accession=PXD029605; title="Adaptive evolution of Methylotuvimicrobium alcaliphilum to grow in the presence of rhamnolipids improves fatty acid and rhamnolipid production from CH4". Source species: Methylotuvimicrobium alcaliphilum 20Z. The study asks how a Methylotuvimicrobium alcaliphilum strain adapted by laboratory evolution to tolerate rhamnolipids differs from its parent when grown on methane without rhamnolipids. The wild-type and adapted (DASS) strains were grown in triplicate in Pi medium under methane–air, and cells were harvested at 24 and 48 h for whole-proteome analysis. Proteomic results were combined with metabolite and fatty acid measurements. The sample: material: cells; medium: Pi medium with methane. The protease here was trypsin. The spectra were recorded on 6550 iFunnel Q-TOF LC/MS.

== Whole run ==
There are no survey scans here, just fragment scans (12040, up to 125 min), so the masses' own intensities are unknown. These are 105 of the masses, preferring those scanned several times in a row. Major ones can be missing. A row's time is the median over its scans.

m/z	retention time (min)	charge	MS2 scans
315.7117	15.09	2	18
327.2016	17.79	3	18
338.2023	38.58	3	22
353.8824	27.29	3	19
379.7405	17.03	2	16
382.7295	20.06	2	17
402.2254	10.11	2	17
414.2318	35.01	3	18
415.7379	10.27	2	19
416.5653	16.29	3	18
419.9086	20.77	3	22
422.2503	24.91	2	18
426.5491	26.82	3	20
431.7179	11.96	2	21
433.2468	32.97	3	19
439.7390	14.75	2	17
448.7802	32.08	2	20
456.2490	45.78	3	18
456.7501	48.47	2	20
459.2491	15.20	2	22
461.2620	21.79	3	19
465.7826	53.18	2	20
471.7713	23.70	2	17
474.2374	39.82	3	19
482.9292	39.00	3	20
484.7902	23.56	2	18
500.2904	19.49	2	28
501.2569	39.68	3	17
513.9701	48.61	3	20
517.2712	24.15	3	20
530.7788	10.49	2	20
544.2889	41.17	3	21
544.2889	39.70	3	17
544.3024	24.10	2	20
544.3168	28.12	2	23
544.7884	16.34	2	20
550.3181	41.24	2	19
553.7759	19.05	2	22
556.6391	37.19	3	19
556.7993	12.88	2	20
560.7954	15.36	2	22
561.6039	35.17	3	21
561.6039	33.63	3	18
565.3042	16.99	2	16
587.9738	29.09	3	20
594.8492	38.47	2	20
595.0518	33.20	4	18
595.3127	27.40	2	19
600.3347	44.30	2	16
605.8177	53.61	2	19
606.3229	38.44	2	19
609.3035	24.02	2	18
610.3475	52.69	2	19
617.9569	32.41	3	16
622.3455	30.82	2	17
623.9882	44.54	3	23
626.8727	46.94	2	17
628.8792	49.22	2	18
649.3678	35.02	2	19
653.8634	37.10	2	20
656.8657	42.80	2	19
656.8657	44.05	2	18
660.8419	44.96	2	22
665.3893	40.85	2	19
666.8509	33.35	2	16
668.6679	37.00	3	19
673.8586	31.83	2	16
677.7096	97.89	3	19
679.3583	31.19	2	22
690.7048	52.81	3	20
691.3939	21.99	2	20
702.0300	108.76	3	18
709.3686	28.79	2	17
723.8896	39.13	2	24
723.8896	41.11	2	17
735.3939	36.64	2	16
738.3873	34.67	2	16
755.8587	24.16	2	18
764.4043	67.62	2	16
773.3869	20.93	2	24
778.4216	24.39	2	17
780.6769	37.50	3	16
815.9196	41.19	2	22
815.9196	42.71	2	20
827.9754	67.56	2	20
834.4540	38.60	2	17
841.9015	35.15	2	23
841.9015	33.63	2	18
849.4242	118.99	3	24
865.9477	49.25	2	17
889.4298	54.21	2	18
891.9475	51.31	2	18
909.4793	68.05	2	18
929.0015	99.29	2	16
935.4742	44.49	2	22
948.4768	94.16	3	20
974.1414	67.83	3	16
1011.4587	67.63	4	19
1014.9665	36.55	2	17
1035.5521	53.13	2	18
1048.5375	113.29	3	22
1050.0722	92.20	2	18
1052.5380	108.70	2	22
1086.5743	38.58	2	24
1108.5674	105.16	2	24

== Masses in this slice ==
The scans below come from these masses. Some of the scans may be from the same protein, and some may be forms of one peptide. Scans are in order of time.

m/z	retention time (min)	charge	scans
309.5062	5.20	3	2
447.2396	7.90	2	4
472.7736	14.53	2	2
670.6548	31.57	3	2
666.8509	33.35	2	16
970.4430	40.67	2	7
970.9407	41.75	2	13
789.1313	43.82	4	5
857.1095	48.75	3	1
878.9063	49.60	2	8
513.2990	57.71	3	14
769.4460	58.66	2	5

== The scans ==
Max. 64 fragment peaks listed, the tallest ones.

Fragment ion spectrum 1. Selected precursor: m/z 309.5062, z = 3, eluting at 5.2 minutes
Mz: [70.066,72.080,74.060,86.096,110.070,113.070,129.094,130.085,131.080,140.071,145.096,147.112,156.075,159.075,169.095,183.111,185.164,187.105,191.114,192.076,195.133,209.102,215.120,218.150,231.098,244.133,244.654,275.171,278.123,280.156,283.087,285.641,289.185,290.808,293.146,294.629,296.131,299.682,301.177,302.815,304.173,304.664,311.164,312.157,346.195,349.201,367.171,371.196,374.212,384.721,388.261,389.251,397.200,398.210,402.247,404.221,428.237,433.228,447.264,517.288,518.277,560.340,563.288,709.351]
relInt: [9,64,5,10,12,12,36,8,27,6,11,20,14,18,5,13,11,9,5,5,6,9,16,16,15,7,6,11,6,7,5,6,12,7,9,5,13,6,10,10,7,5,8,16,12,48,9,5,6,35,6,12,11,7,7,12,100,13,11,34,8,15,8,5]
Shortlist:
  ASAHITAGAK (0.99)
From: Glyceraldehyde-3-phosphate dehydrogenase (gap, G4T2L6)
Identified fragments: 74.060 (y1^2), 86.096 (immonium L/I), 110.070 (immonium H), 130.085 (y1-NH3), 131.080 (a2), 147.112 (y1), 159.075 (b2), 209.102 (int. AH), 218.150 (y2), 275.171 (y3), 349.201 (y7^2), 367.171 (b4), 384.721 (y8^2), 428.237 (y9^2), 560.340 (y6), 563.288 (b6-H2O), 709.351 (b8)

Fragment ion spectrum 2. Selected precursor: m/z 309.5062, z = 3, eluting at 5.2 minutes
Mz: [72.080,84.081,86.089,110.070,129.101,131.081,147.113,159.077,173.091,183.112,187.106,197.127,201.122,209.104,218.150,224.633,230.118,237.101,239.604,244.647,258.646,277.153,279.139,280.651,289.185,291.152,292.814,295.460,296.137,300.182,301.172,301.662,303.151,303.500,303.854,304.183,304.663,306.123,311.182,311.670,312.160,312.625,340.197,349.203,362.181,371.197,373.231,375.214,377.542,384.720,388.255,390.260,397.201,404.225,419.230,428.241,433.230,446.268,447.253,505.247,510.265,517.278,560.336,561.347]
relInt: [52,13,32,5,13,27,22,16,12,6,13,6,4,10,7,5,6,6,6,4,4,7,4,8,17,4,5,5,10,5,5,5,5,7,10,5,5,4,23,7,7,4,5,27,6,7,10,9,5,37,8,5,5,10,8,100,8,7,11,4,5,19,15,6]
The same precursor as scan 1 and at about the same time. Recurring here: that scan's b2, y1, y2, y6, y7^2, y8^2 and y9^2.
Shortlist:
  ASAHITAGAK (0.99)
From: Glyceraldehyde-3-phosphate dehydrogenase (gap, G4T2L6)
Identified fragments: 84.081 (immonium K-NH3), 110.070 (immonium H), 129.101 (y1-H2O), 131.081 (a2), 147.113 (y1), 159.077 (b2), 173.091 (int. TA), 201.122 (y2-NH3), 209.104 (int. AH), 218.150 (y2), 291.152 (b6^2), 296.137 (int. SAH), 303.500 (parent-H2O^3), 340.197 (y7-H2O^2), 349.203 (y7^2), 384.720 (y8^2), 419.230 (y9-H2O^2), 428.241 (y9^2), 447.253 (y5), 560.336 (y6)

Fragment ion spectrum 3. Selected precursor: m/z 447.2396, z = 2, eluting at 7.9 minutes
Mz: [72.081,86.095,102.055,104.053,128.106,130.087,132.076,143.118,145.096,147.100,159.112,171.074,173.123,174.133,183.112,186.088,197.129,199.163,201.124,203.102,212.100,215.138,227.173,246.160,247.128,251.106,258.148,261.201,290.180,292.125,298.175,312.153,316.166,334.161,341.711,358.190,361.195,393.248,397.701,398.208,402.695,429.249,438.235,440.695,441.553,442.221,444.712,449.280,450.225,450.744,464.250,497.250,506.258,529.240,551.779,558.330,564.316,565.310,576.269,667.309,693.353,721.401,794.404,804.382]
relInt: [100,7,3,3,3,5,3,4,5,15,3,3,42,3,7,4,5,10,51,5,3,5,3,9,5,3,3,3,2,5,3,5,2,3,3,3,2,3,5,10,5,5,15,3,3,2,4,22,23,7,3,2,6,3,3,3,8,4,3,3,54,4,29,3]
Shortlist:
  VTEGNFVK (0.95)
From: Glyceraldehyde-3-phosphate dehydrogenase (gap, G4T2L6)
Identified fragments: 72.081 (immonium V), 102.055 (immonium E), 130.087 (y1-NH3), 183.112 (b2-H2O), 201.124 (b2), 312.153 (b3-H2O), 393.248 (y3), 397.701 (y7^2), 438.235 (parent-H2O^2), 564.316 (y5), 693.353 (y6), 794.404 (y7)

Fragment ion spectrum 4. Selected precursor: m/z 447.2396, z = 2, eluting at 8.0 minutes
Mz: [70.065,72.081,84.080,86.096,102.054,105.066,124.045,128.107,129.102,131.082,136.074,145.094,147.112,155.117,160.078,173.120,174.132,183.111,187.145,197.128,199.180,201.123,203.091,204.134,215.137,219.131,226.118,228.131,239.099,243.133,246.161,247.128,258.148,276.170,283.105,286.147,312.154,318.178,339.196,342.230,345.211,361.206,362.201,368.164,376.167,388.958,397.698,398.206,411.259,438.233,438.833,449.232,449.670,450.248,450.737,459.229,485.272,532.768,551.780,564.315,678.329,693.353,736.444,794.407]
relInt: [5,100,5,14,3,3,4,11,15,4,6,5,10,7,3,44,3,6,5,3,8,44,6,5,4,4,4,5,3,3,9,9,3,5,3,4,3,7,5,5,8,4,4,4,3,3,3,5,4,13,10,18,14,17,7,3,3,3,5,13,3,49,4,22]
The same precursor as scan 3 and at about the same time. Recurring here: that scan's b2, y5, y6 and y7.
Shortlist:
  VTEGNFVK (0.95)
From: Glyceraldehyde-3-phosphate dehydrogenase (gap, G4T2L6)
Identified fragments: 72.081 (immonium V), 84.080 (immonium K-NH3), 102.054 (immonium E), 129.102 (y1-H2O), 147.112 (y1), 183.111 (b2-H2O), 201.123 (b2), 312.154 (b3-H2O), 438.233 (parent-H2O^2), 564.315 (y5), 693.353 (y6), 794.407 (y7)

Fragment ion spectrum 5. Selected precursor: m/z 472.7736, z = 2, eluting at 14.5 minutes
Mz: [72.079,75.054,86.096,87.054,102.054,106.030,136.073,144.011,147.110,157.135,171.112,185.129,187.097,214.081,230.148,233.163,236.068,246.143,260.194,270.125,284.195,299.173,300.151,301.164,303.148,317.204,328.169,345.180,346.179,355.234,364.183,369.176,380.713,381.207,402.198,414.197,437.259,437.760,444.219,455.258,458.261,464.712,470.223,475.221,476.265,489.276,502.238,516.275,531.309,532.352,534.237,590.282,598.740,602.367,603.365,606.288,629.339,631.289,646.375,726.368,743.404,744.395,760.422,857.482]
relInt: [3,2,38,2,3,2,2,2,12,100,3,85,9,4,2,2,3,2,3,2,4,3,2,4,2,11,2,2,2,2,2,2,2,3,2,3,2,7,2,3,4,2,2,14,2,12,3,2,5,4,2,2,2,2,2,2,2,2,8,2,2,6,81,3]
Shortlist:
  ALNDTIGIK (0.98)
From: Glyceraldehyde-3-phosphate dehydrogenase (gap, G4T2L6)
Identified fragments: 86.096 (immonium L/I), 147.110 (y1), 157.135 (a2), 171.112 (int. IG), 185.129 (b2), 260.194 (y2), 284.195 (int. IGI), 299.173 (b3), 380.713 (y7^2), 414.197 (b4), 437.259 (y8^2), 629.339 (y6-NH3), 646.375 (y6), 743.404 (y7-NH3), 760.422 (y7)

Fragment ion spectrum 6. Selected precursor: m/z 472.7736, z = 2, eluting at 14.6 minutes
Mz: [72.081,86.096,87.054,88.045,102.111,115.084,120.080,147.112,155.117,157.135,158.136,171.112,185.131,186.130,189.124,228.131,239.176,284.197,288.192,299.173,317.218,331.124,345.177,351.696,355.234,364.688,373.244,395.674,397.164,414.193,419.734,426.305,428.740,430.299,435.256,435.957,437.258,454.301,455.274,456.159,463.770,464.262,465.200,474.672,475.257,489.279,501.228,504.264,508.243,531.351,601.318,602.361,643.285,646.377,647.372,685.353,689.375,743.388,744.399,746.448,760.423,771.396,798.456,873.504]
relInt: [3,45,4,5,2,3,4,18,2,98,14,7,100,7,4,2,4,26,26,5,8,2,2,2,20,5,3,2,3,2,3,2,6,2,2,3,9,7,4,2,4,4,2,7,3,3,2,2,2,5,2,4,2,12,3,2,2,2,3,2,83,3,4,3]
The same precursor as scan 5 and at about the same time. Recurring here: that scan's b2, b3, b4, y1, y6, y7 and y8^2.
Shortlist:
  ALNDTIGIK (0.99)
From: Glyceraldehyde-3-phosphate dehydrogenase (gap, G4T2L6)
Identified fragments: 86.096 (immonium L/I), 147.112 (y1), 157.135 (a2), 171.112 (int. IG), 185.131 (b2), 284.197 (int. IGI), 299.173 (b3), 317.218 (y3), 331.124 (int. NDT), 397.164 (b4-NH3), 414.193 (b4), 428.740 (y8-NH3^2), 430.299 (y4), 437.258 (y8^2), 463.770 (parent-H2O^2), 464.262 (parent-NH3^2), 531.351 (y5), 646.377 (y6), 685.353 (b7), 743.388 (y7-NH3), 760.423 (y7), 873.504 (y8)

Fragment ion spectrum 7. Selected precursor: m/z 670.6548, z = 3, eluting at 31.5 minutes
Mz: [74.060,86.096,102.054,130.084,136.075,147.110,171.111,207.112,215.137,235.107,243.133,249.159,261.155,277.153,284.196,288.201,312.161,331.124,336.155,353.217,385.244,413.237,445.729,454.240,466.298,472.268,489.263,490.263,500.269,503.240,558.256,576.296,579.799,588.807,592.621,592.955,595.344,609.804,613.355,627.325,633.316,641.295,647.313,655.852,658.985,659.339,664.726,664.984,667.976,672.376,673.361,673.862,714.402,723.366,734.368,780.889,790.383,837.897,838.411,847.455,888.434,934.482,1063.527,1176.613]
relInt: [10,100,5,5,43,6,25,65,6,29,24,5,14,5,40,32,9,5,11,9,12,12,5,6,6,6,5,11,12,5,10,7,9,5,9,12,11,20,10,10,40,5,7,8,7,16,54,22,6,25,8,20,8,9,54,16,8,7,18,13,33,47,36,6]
Shortlist:
  AYTNDQVLTDVYHSDLR (0.99)
From: Glyceraldehyde-3-phosphate dehydrogenase (gap, G4T2L6)
Identified fragments: 74.060 (immonium T), 86.096 (immonium L/I), 136.075 (immonium Y), 207.112 (a2), 235.107 (b2), 288.201 (y2), 331.124 (int. TND), 336.155 (b3), 490.263 (y4), 592.621 (y15^3), 592.955 (y15^3 13C), 609.804 (y10^2), 627.325 (y5), 659.339 (y11^2), 664.984 (parent-NH3^3), 723.366 (y12^2), 780.889 (y13^2), 790.383 (y6), 837.897 (y14^2), 888.434 (y15^2)

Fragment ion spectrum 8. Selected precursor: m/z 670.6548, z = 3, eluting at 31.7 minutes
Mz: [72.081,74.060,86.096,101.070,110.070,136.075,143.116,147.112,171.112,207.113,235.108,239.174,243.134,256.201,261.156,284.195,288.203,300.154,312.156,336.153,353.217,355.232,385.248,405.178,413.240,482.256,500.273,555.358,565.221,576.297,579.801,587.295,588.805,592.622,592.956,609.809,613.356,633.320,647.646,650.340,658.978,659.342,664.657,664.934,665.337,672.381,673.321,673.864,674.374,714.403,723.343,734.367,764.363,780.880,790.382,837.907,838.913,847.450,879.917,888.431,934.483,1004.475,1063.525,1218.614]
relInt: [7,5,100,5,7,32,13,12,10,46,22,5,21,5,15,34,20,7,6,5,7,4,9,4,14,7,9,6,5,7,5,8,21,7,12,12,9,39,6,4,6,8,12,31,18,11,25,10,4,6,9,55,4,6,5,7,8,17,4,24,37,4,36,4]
The same precursor as scan 7 and at about the same time. Shared peaks include scan 7's y2, y6, y10^2, y11^2, y13^2, y14^2, y15^2 and y15^3.
Shortlist:
  AYTNDQVLTDVYHSDLR (0.99)
From: Glyceraldehyde-3-phosphate dehydrogenase (gap, G4T2L6)
Identified fragments: 72.081 (immonium V), 74.060 (immonium T), 86.096 (immonium L/I), 101.070 (immonium Q), 110.070 (immonium H), 136.075 (immonium Y), 207.113 (a2), 235.108 (b2), 288.203 (y2), 336.153 (b3), 565.221 (b5), 592.622 (y15^3), 592.956 (y15^3 13C), 609.809 (y10^2), 650.340 (y11-H2O^2), 659.342 (y11^2), 664.657 (parent-H2O^3), 780.880 (y13^2), 790.382 (y6), 837.907 (y14^2), 879.917 (y15-NH3^2), 888.431 (y15^2), 1004.475 (y8), 1218.614 (y10)

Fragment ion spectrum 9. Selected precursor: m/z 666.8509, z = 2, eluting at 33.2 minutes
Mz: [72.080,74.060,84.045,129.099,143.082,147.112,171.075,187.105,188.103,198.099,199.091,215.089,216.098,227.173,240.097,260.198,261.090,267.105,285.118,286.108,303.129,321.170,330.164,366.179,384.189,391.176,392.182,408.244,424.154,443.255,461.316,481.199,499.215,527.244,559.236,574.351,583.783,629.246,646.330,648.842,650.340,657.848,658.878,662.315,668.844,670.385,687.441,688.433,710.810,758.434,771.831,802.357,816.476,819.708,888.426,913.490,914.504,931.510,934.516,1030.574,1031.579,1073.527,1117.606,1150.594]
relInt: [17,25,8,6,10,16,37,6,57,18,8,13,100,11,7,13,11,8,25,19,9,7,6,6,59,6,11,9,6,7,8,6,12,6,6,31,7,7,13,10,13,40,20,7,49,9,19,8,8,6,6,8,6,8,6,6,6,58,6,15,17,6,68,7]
Shortlist:
  NTSVDEINSILK (0.99)
From: Glyceraldehyde-3-phosphate dehydrogenase (gap, G4T2L6)
Identified fragments: 72.080 (immonium V), 74.060 (immonium T), 84.045 (immonium E-H2O), 147.112 (y1), 187.105 (int. SV), 188.103 (a2), 216.098 (b2), 227.173 (int. IL), 260.198 (y2), 285.118 (b3-H2O), 286.108 (b3-NH3), 303.129 (b3), 384.189 (b4-H2O), 499.215 (b5-H2O), 574.351 (y5), 629.246 (b6-NH3), 657.848 (parent-H2O^2), 687.441 (y6), 816.476 (y7), 913.490 (y8-H2O), 931.510 (y8), 1030.574 (y9), 1031.579 (y9 13C), 1073.527 (b10), 1117.606 (y10)

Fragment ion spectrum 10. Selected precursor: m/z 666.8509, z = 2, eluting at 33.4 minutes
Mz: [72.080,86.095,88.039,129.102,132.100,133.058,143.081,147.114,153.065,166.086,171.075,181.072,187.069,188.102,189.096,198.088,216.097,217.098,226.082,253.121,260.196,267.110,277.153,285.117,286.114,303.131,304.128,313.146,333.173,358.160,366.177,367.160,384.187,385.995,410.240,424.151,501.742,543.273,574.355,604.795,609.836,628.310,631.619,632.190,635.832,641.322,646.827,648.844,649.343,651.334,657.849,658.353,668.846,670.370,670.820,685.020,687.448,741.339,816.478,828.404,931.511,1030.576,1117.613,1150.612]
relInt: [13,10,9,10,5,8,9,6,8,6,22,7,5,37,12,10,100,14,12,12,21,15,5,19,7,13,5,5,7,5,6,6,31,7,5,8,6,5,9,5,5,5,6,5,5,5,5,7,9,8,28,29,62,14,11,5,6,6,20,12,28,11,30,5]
Same precursor as scan 9 and at about the same time. Recurring here: that scan's y1, y2, y5, y6, y7, y8, y9 and y10.
Shortlist:
  NTSVDEINSILK (0.99)
From: Glyceraldehyde-3-phosphate dehydrogenase (gap, G4T2L6)
Identified fragments: 72.080 (immonium V), 86.095 (immonium L/I), 88.039 (immonium D), 129.102 (y1-H2O), 147.114 (y1), 188.102 (a2), 198.088 (b2-H2O), 216.097 (b2), 217.098 (b2 13C), 260.196 (y2), 285.117 (b3-H2O), 303.131 (b3), 358.160 (int. DEI), 384.187 (b4-H2O), 574.355 (y5), 609.836 (y11^2), 657.849 (parent-H2O^2), 658.353 (parent-NH3^2), 687.448 (y6), 741.339 (b7-H2O), 816.478 (y7), 931.511 (y8), 1030.576 (y9), 1117.613 (y10)

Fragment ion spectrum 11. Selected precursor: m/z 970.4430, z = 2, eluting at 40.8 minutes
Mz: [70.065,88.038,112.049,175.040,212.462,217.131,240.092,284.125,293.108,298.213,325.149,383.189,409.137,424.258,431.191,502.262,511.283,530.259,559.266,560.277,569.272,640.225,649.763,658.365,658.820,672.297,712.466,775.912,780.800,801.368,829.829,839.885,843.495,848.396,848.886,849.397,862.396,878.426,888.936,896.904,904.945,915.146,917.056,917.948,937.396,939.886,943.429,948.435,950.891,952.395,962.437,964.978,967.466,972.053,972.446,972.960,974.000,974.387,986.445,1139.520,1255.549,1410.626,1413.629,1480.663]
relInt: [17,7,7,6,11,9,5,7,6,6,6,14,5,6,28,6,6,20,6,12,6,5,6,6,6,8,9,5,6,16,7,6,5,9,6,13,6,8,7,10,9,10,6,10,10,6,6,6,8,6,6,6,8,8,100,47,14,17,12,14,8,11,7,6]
Shortlist:
  FPGEVGVDGDYMIVNGDR (0.90)
From: Glyceraldehyde-3-phosphate dehydrogenase (gap, G4T2L6)
Identified fragments: 70.065 (immonium P), 88.038 (immonium D), 217.131 (a2), 284.125 (int. PGE), 383.189 (int. PGEV), 431.191 (b4), 502.262 (a5), 530.259 (b5), 560.277 (y5), 569.272 (b6-H2O), 801.368 (b8), 848.396 (y16^2), 896.904 (y17^2), 967.466 (y8), 1139.520 (y10), 1410.626 (y13)

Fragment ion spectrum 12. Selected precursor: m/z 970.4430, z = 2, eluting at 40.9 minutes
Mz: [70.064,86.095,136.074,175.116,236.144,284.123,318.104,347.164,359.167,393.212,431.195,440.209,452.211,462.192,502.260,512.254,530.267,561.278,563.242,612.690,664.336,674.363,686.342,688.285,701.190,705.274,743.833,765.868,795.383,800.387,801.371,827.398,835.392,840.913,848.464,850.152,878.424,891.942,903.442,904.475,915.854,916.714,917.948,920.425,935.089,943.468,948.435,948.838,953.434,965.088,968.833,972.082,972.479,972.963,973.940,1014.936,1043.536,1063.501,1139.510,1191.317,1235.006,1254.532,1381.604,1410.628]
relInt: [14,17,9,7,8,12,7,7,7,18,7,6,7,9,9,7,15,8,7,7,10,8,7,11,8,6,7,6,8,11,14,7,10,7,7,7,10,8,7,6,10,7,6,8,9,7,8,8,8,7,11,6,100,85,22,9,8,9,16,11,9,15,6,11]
Same precursor as scan 11 and at about the same time. Shared peaks include that scan's b4, b5, b8, y10 and y13.
Shortlist:
  FPGEVGVDGDYMIVNGDR (0.90)
From: Glyceraldehyde-3-phosphate dehydrogenase (gap, G4T2L6)
Identified fragments: 70.064 (immonium P), 86.095 (immonium L/I), 136.074 (immonium Y), 175.116 (y1), 347.164 (y3), 431.195 (b4), 502.260 (a5), 512.254 (b5-H2O), 530.267 (b5), 686.342 (b7), 801.371 (b8), 1139.510 (y10), 1254.532 (y11), 1410.628 (y13)

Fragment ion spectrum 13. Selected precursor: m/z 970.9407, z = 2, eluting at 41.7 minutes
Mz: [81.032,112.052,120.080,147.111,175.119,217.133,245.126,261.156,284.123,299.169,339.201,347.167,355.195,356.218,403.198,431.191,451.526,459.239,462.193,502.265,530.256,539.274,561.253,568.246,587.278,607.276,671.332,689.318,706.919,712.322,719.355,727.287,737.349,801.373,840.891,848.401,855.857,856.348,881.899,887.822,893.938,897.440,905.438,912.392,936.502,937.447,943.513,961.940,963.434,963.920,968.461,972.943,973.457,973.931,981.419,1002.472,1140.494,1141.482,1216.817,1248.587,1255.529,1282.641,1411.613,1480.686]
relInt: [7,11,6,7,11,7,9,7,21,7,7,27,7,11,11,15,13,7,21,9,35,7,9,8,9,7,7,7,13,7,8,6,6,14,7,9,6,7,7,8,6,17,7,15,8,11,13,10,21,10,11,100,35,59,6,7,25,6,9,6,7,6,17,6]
Against scan 11, the neutral mass is about 1.00 Da heavier. Shared peaks include scan 11's b4, b5 and b8. Moved by the same mass: scan 11's y8 to 968.461, y10 to 1140.494, y13 to 1411.613.
Shortlist:
  FPGEVGVDGDYMIVN[Deamidated]GDR (0.99)
From: Glyceraldehyde-3-phosphate dehydrogenase (gap, G4T2L6)
Identified fragments: 120.080 (immonium F), 175.119 (y1), 217.133 (a2), 245.126 (b2), 284.123 (int. PGE), 347.167 (y3), 403.198 (a4), 431.191 (b4), 462.193 (y4), 502.265 (a5), 530.256 (b5), 561.253 (y5), 587.278 (b6), 801.373 (b8), 961.940 (parent-H2O^2), 968.461 (y8), 1140.494 (y10), 1255.529 (y11), 1411.613 (y13)

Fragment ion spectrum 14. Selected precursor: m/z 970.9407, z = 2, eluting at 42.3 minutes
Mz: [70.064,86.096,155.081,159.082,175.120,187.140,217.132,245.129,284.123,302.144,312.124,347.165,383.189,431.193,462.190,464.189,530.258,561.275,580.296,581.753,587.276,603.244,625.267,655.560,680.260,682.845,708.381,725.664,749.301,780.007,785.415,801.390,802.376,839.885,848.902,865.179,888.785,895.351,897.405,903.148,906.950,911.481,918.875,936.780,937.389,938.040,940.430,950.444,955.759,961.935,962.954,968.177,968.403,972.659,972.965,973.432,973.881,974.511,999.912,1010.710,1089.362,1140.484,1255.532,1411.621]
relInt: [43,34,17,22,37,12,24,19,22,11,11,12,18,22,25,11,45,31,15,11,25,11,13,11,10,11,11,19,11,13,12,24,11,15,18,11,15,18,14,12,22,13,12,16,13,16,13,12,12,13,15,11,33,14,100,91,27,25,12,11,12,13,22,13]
The same precursor as scan 13. Recurring here: that scan's b6, b8, y1, y3, y4, y10, y11 and y13.
Shortlist:
  FPGEVGVDGDYMIVN[Deamidated]GDR (0.98)
From: Glyceraldehyde-3-phosphate dehydrogenase (gap, G4T2L6)
Identified fragments: 70.064 (immonium P), 86.096 (immonium L/I), 175.120 (y1), 217.132 (a2), 245.129 (b2), 284.123 (int. PGE), 347.165 (y3), 431.193 (b4), 462.190 (y4), 530.258 (b5), 587.276 (b6), 801.390 (b8), 839.885 (y16-H2O^2), 897.405 (y17^2), 950.444 (y8-H2O), 961.935 (parent-H2O^2), 973.432 (b10), 1140.484 (y10), 1255.532 (y11), 1411.621 (y13)

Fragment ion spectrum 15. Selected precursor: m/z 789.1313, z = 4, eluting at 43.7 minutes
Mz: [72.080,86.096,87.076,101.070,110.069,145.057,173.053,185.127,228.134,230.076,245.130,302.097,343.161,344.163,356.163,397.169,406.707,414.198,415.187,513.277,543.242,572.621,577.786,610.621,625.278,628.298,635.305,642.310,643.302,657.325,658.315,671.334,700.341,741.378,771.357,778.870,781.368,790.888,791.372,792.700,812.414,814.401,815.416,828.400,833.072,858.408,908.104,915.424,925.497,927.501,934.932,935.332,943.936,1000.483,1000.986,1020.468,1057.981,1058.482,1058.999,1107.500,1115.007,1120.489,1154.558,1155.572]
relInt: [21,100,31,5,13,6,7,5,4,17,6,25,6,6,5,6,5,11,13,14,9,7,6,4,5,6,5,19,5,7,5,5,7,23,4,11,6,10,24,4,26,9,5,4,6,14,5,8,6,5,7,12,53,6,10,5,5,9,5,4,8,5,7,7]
Shortlist:
  N[Deamidated]GEIQVVAINDLGDSATNAHLTQYDTAHGK (0.95)
From: Glyceraldehyde-3-phosphate dehydrogenase (gap, G4T2L6)
Identified fragments: 72.080 (immonium V), 86.096 (immonium L/I), 101.070 (immonium Q), 110.069 (immonium H), 173.053 (b2), 185.127 (int. AI), 228.134 (int. QV), 230.076 (int. ND), 302.097 (b3), 343.161 (int. IND), 397.169 (b4-H2O), 414.198 (int. AIND), 415.187 (b4), 513.277 (y5), 543.242 (b5), 610.621 (y17^3), 625.278 (b6-NH3), 628.298 (y6), 642.310 (b6), 671.334 (y12^2), 741.378 (b7), 778.870 (y14^2), 781.368 (y22^3), 791.372 (y7), 812.414 (b8), 814.401 (y15^2), 915.424 (y17^2), 925.497 (b9), 934.932 (y18-H2O^2), 943.936 (y18^2), 1000.483 (y19^2), 1000.986 (y19^2 13C), 1020.468 (y9), 1057.981 (y20^2), 1058.482 (y20^2 13C), 1058.999 (b21-NH3^2), 1115.007 (y21^2), 1154.558 (b11), 1155.572 (b11 13C)

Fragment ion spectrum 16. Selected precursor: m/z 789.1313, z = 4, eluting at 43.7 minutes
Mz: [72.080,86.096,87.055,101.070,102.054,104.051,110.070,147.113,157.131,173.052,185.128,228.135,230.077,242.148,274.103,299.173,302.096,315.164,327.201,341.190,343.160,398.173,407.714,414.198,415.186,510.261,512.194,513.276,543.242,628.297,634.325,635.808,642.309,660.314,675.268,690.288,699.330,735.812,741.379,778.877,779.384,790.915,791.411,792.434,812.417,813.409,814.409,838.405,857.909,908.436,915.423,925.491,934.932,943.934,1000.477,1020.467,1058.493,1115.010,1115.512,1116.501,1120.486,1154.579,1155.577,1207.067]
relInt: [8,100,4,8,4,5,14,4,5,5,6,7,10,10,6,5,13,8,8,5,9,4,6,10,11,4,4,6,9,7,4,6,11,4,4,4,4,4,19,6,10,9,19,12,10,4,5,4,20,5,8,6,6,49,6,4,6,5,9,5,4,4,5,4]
Same precursor as scan 15 and at about the same time. Shared peaks include that scan's y6, y9, y14^2, y15^2, y17^2, y18^2, y19^2 and y21^2.
Shortlist:
  N[Deamidated]GEIQVVAINDLGDSATNAHLTQYDTAHGK (0.95)
From: Glyceraldehyde-3-phosphate dehydrogenase (gap, G4T2L6)
Identified fragments: 72.080 (immonium V), 86.096 (immonium L/I), 87.055 (immonium N), 101.070 (immonium Q), 102.054 (immonium E), 110.070 (immonium H), 147.113 (y1), 173.052 (b2), 185.128 (int. AI), 228.135 (int. QV), 230.077 (int. ND), 242.148 (int. IQ), 274.103 (a3), 299.173 (int. AIN), 302.096 (b3), 327.201 (int. QVV), 341.190 (y3), 343.160 (int. IND), 414.198 (int. AIND), 415.186 (b4), 513.276 (y5), 543.242 (b5), 628.297 (y6), 635.808 (y11^2), 642.309 (b6), 741.379 (b7), 778.877 (y14^2), 779.384 (y14^2 13C), 812.417 (b8), 814.409 (y15^2), 857.909 (y16^2), 915.423 (y17^2), 925.491 (b9), 934.932 (y18-H2O^2), 943.934 (y18^2), 1000.477 (y19^2), 1020.467 (y9), 1115.010 (y21^2), 1115.512 (y21^2 13C), 1154.579 (b11), 1155.577 (b11 13C), 1207.067 (y23^2)

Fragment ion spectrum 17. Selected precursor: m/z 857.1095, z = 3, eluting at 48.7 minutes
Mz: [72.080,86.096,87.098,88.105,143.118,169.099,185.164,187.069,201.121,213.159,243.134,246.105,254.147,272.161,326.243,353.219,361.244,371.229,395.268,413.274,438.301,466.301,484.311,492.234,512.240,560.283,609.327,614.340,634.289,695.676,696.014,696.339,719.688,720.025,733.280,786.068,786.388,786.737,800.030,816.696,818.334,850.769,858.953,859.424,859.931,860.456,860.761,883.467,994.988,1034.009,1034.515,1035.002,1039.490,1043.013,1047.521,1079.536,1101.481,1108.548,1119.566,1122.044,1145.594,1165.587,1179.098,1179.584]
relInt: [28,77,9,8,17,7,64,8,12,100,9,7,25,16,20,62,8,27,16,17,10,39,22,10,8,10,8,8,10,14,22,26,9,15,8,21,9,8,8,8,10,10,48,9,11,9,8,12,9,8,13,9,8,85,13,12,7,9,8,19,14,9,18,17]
Shortlist:
  VIISAPGGNDVDATIVYGVNHDTLK picked at isotope +1 (0.90)
From: Glyceraldehyde-3-phosphate dehydrogenase (gap, G4T2L6)
Identified fragments: 72.080 (immonium V), 86.096 (immonium L/I), 87.098 (immonium L/I 13C), 185.164 (a2), 187.069 (int. DA), 201.121 (int. IS), 213.159 (b2), 254.147 (int. ISA-H2O), 272.161 (int. ISA), 326.243 (b3), 361.244 (y3), 395.268 (b4-H2O), 413.274 (b4), 466.301 (b5-H2O), 484.311 (b5), 850.769 (parent-H2O^3), 883.467 (y8), 1034.009 (y20-H2O^2), 1034.515 (y20-H2O^2 13C), 1043.013 (y20^2), 1122.044 (y22^2), 1145.594 (y10)

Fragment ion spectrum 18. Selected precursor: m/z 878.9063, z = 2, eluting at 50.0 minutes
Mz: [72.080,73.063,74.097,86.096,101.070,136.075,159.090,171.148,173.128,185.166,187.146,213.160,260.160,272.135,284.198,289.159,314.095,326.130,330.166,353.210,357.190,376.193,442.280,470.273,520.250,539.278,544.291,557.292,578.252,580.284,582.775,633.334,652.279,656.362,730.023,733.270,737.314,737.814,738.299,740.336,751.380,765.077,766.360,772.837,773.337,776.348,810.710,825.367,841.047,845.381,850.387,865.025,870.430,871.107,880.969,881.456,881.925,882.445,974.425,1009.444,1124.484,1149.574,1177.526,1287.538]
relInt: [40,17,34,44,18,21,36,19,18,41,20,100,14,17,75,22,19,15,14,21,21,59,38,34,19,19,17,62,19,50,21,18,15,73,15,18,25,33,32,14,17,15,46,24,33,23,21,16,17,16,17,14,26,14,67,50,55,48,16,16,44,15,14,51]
Shortlist:
  VLAWYDNEWGFSNR (0.99)
From: Glyceraldehyde-3-phosphate dehydrogenase (gap, G4T2L6)
Identified fragments: 72.080 (immonium V), 86.096 (immonium L/I), 136.075 (immonium Y), 159.090 (immonium W), 185.166 (a2), 213.160 (b2), 272.135 (y2-NH3), 284.198 (b3), 289.159 (y2), 376.193 (y3), 442.280 (a4), 470.273 (b4), 580.284 (y5), 633.334 (b5), 737.314 (y11^2), 737.814 (y11^2 13C), 766.360 (y6), 772.837 (y12^2), 773.337 (y12^2 13C), 845.381 (b7-NH3), 974.425 (b8-NH3), 1009.444 (y8), 1124.484 (y9), 1177.526 (b9), 1287.538 (y10)

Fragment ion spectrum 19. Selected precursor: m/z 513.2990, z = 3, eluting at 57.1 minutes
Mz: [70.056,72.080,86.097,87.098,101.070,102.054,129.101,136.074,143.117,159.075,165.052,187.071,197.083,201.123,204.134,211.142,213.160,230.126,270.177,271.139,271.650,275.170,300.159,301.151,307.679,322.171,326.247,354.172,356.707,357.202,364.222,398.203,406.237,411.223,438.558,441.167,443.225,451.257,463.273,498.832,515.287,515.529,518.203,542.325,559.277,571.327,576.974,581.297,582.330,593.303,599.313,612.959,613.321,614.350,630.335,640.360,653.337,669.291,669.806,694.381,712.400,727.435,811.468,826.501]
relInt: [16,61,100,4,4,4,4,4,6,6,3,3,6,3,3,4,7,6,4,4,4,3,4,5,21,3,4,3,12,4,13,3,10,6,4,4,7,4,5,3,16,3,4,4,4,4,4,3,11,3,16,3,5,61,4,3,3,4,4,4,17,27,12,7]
Shortlist:
  TGAAAAVGLVLPELAGK (0.99)
From: Glyceraldehyde-3-phosphate dehydrogenase (gap, G4T2L6)
Identified fragments: 72.080 (immonium V), 86.097 (immonium L/I), 102.054 (immonium E), 129.101 (y1-H2O), 159.075 (b2), 204.134 (y2), 211.142 (int. LP), 213.160 (int. LV), 271.139 (int. GAAA), 275.170 (y3), 301.151 (b4), 307.679 (y6^2), 354.172 (b5-H2O), 364.222 (y7^2), 411.223 (int. PELA), 443.225 (b6), 581.297 (b8-H2O), 599.313 (b8), 614.350 (y6), 694.381 (b9-H2O), 712.400 (b9), 727.435 (y7), 811.468 (b10), 826.501 (y8)

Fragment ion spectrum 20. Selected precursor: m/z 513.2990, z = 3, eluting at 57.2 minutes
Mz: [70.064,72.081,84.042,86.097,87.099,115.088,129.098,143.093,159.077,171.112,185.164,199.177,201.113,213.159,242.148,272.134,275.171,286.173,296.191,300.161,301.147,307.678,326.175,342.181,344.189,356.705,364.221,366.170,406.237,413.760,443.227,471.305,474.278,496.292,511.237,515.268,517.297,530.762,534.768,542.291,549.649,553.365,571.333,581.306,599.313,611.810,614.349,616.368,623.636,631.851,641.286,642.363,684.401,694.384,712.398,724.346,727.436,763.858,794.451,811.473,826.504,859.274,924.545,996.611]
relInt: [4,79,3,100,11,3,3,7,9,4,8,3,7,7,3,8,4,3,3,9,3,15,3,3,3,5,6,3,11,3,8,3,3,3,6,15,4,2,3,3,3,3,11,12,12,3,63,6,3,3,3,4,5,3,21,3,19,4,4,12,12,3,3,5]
The same precursor as scan 19 and at about the same time. Recurring here: scan 19's b9, b10, y3, y6, y6^2, y7, y7^2 and y8.
Shortlist:
  TGAAAAVGLVLPELAGK (0.99)
From: Glyceraldehyde-3-phosphate dehydrogenase (gap, G4T2L6)
Identified fragments: 70.064 (immonium P), 72.081 (immonium V), 86.097 (immonium L/I), 87.099 (immonium L/I 13C), 159.077 (b2), 171.112 (int. AV), 185.164 (int. LV-CO), 213.159 (int. LV), 242.148 (int. AAV), 275.171 (y3), 301.147 (b4), 307.678 (y6^2), 364.221 (y7^2), 413.760 (y8^2), 443.227 (b6), 517.297 (y5), 542.291 (b7), 581.306 (b8-H2O), 599.313 (b8), 614.349 (y6), 684.401 (a9), 694.384 (b9-H2O), 712.398 (b9), 727.436 (y7), 811.473 (b10), 826.504 (y8), 924.545 (b11), 996.611 (y10)

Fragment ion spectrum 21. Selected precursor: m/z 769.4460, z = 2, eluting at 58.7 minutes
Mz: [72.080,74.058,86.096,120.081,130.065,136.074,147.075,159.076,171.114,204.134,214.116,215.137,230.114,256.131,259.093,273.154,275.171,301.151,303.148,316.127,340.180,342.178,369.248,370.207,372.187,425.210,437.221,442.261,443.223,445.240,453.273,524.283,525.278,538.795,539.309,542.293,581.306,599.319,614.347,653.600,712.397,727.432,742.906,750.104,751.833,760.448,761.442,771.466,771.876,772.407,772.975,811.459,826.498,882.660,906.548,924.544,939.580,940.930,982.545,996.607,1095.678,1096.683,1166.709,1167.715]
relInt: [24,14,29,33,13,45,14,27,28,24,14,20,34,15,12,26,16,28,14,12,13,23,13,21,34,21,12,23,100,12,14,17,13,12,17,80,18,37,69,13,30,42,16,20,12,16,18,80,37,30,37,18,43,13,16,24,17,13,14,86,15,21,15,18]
The same neutral mass as scan 19, at another charge, but 2 min later. The peaks in common include scan 19's b8, b9, b10, y2, y3, y6, y7 and y8.
Shortlist:
  TGAAAAVGLVLPELAGK (0.99)
From: Glyceraldehyde-3-phosphate dehydrogenase (gap, G4T2L6)
Identified fragments: 72.080 (immonium V), 86.096 (immonium L/I), 159.076 (b2), 171.114 (int. AV), 204.134 (y2), 214.116 (int. AAA), 230.114 (b3), 273.154 (a4), 275.171 (y3), 301.151 (b4), 369.248 (int. VGLV), 372.187 (b5), 425.210 (b6-H2O), 443.223 (b6), 453.273 (int. LPEL), 524.283 (b7-H2O), 542.293 (b7), 581.306 (b8-H2O), 599.319 (b8), 614.347 (y6), 712.397 (b9), 727.432 (y7), 760.448 (parent-H2O^2), 811.459 (b10), 826.498 (y8), 906.548 (b11-H2O), 924.544 (b11), 939.580 (y9), 996.607 (y10), 1095.678 (y11), 1166.709 (y12), 1167.715 (y12 13C)

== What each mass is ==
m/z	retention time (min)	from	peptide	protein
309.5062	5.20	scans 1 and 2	ASAHITAGAK	gap
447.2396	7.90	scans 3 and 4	VTEGNFVK	gap
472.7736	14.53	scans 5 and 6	ALNDTIGIK	gap
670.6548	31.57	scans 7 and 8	AYTNDQVLTDVYHSDLR	gap
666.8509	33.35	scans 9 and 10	NTSVDEINSILK	gap
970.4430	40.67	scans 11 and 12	FPGEVGVDGDYMIVNGDR	gap
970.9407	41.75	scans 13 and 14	FPGEVGVDGDYMIVN[Deamidated]GDR	gap
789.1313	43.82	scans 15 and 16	N[Deamidated]GEIQVVAINDLGDSATNAHLTQYDTAHGK	gap
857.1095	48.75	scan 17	VIISAPGGNDVDATIVYGVNHDTLK picked at isotope +1	gap
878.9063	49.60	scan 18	VLAWYDNEWGFSNR	gap
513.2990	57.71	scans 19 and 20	TGAAAAVGLVLPELAGK	gap
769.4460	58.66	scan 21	TGAAAAVGLVLPELAGK	gap

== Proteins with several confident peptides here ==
- Scans 1, 2, 3, 4, 5, 6, 7, 8, 9, 10, 11, 12, 13, 14, 15, 16, 17, 18, 19, 20 and 21: 10 peptides of Glyceraldehyde-3-phosphate dehydrogenase (gap, G4T2L6). These scans cover residues 27-74, 109-118, 120-144, 166-174, 183-199, 213-229, 254-265 and 303-324 of its 336 residues.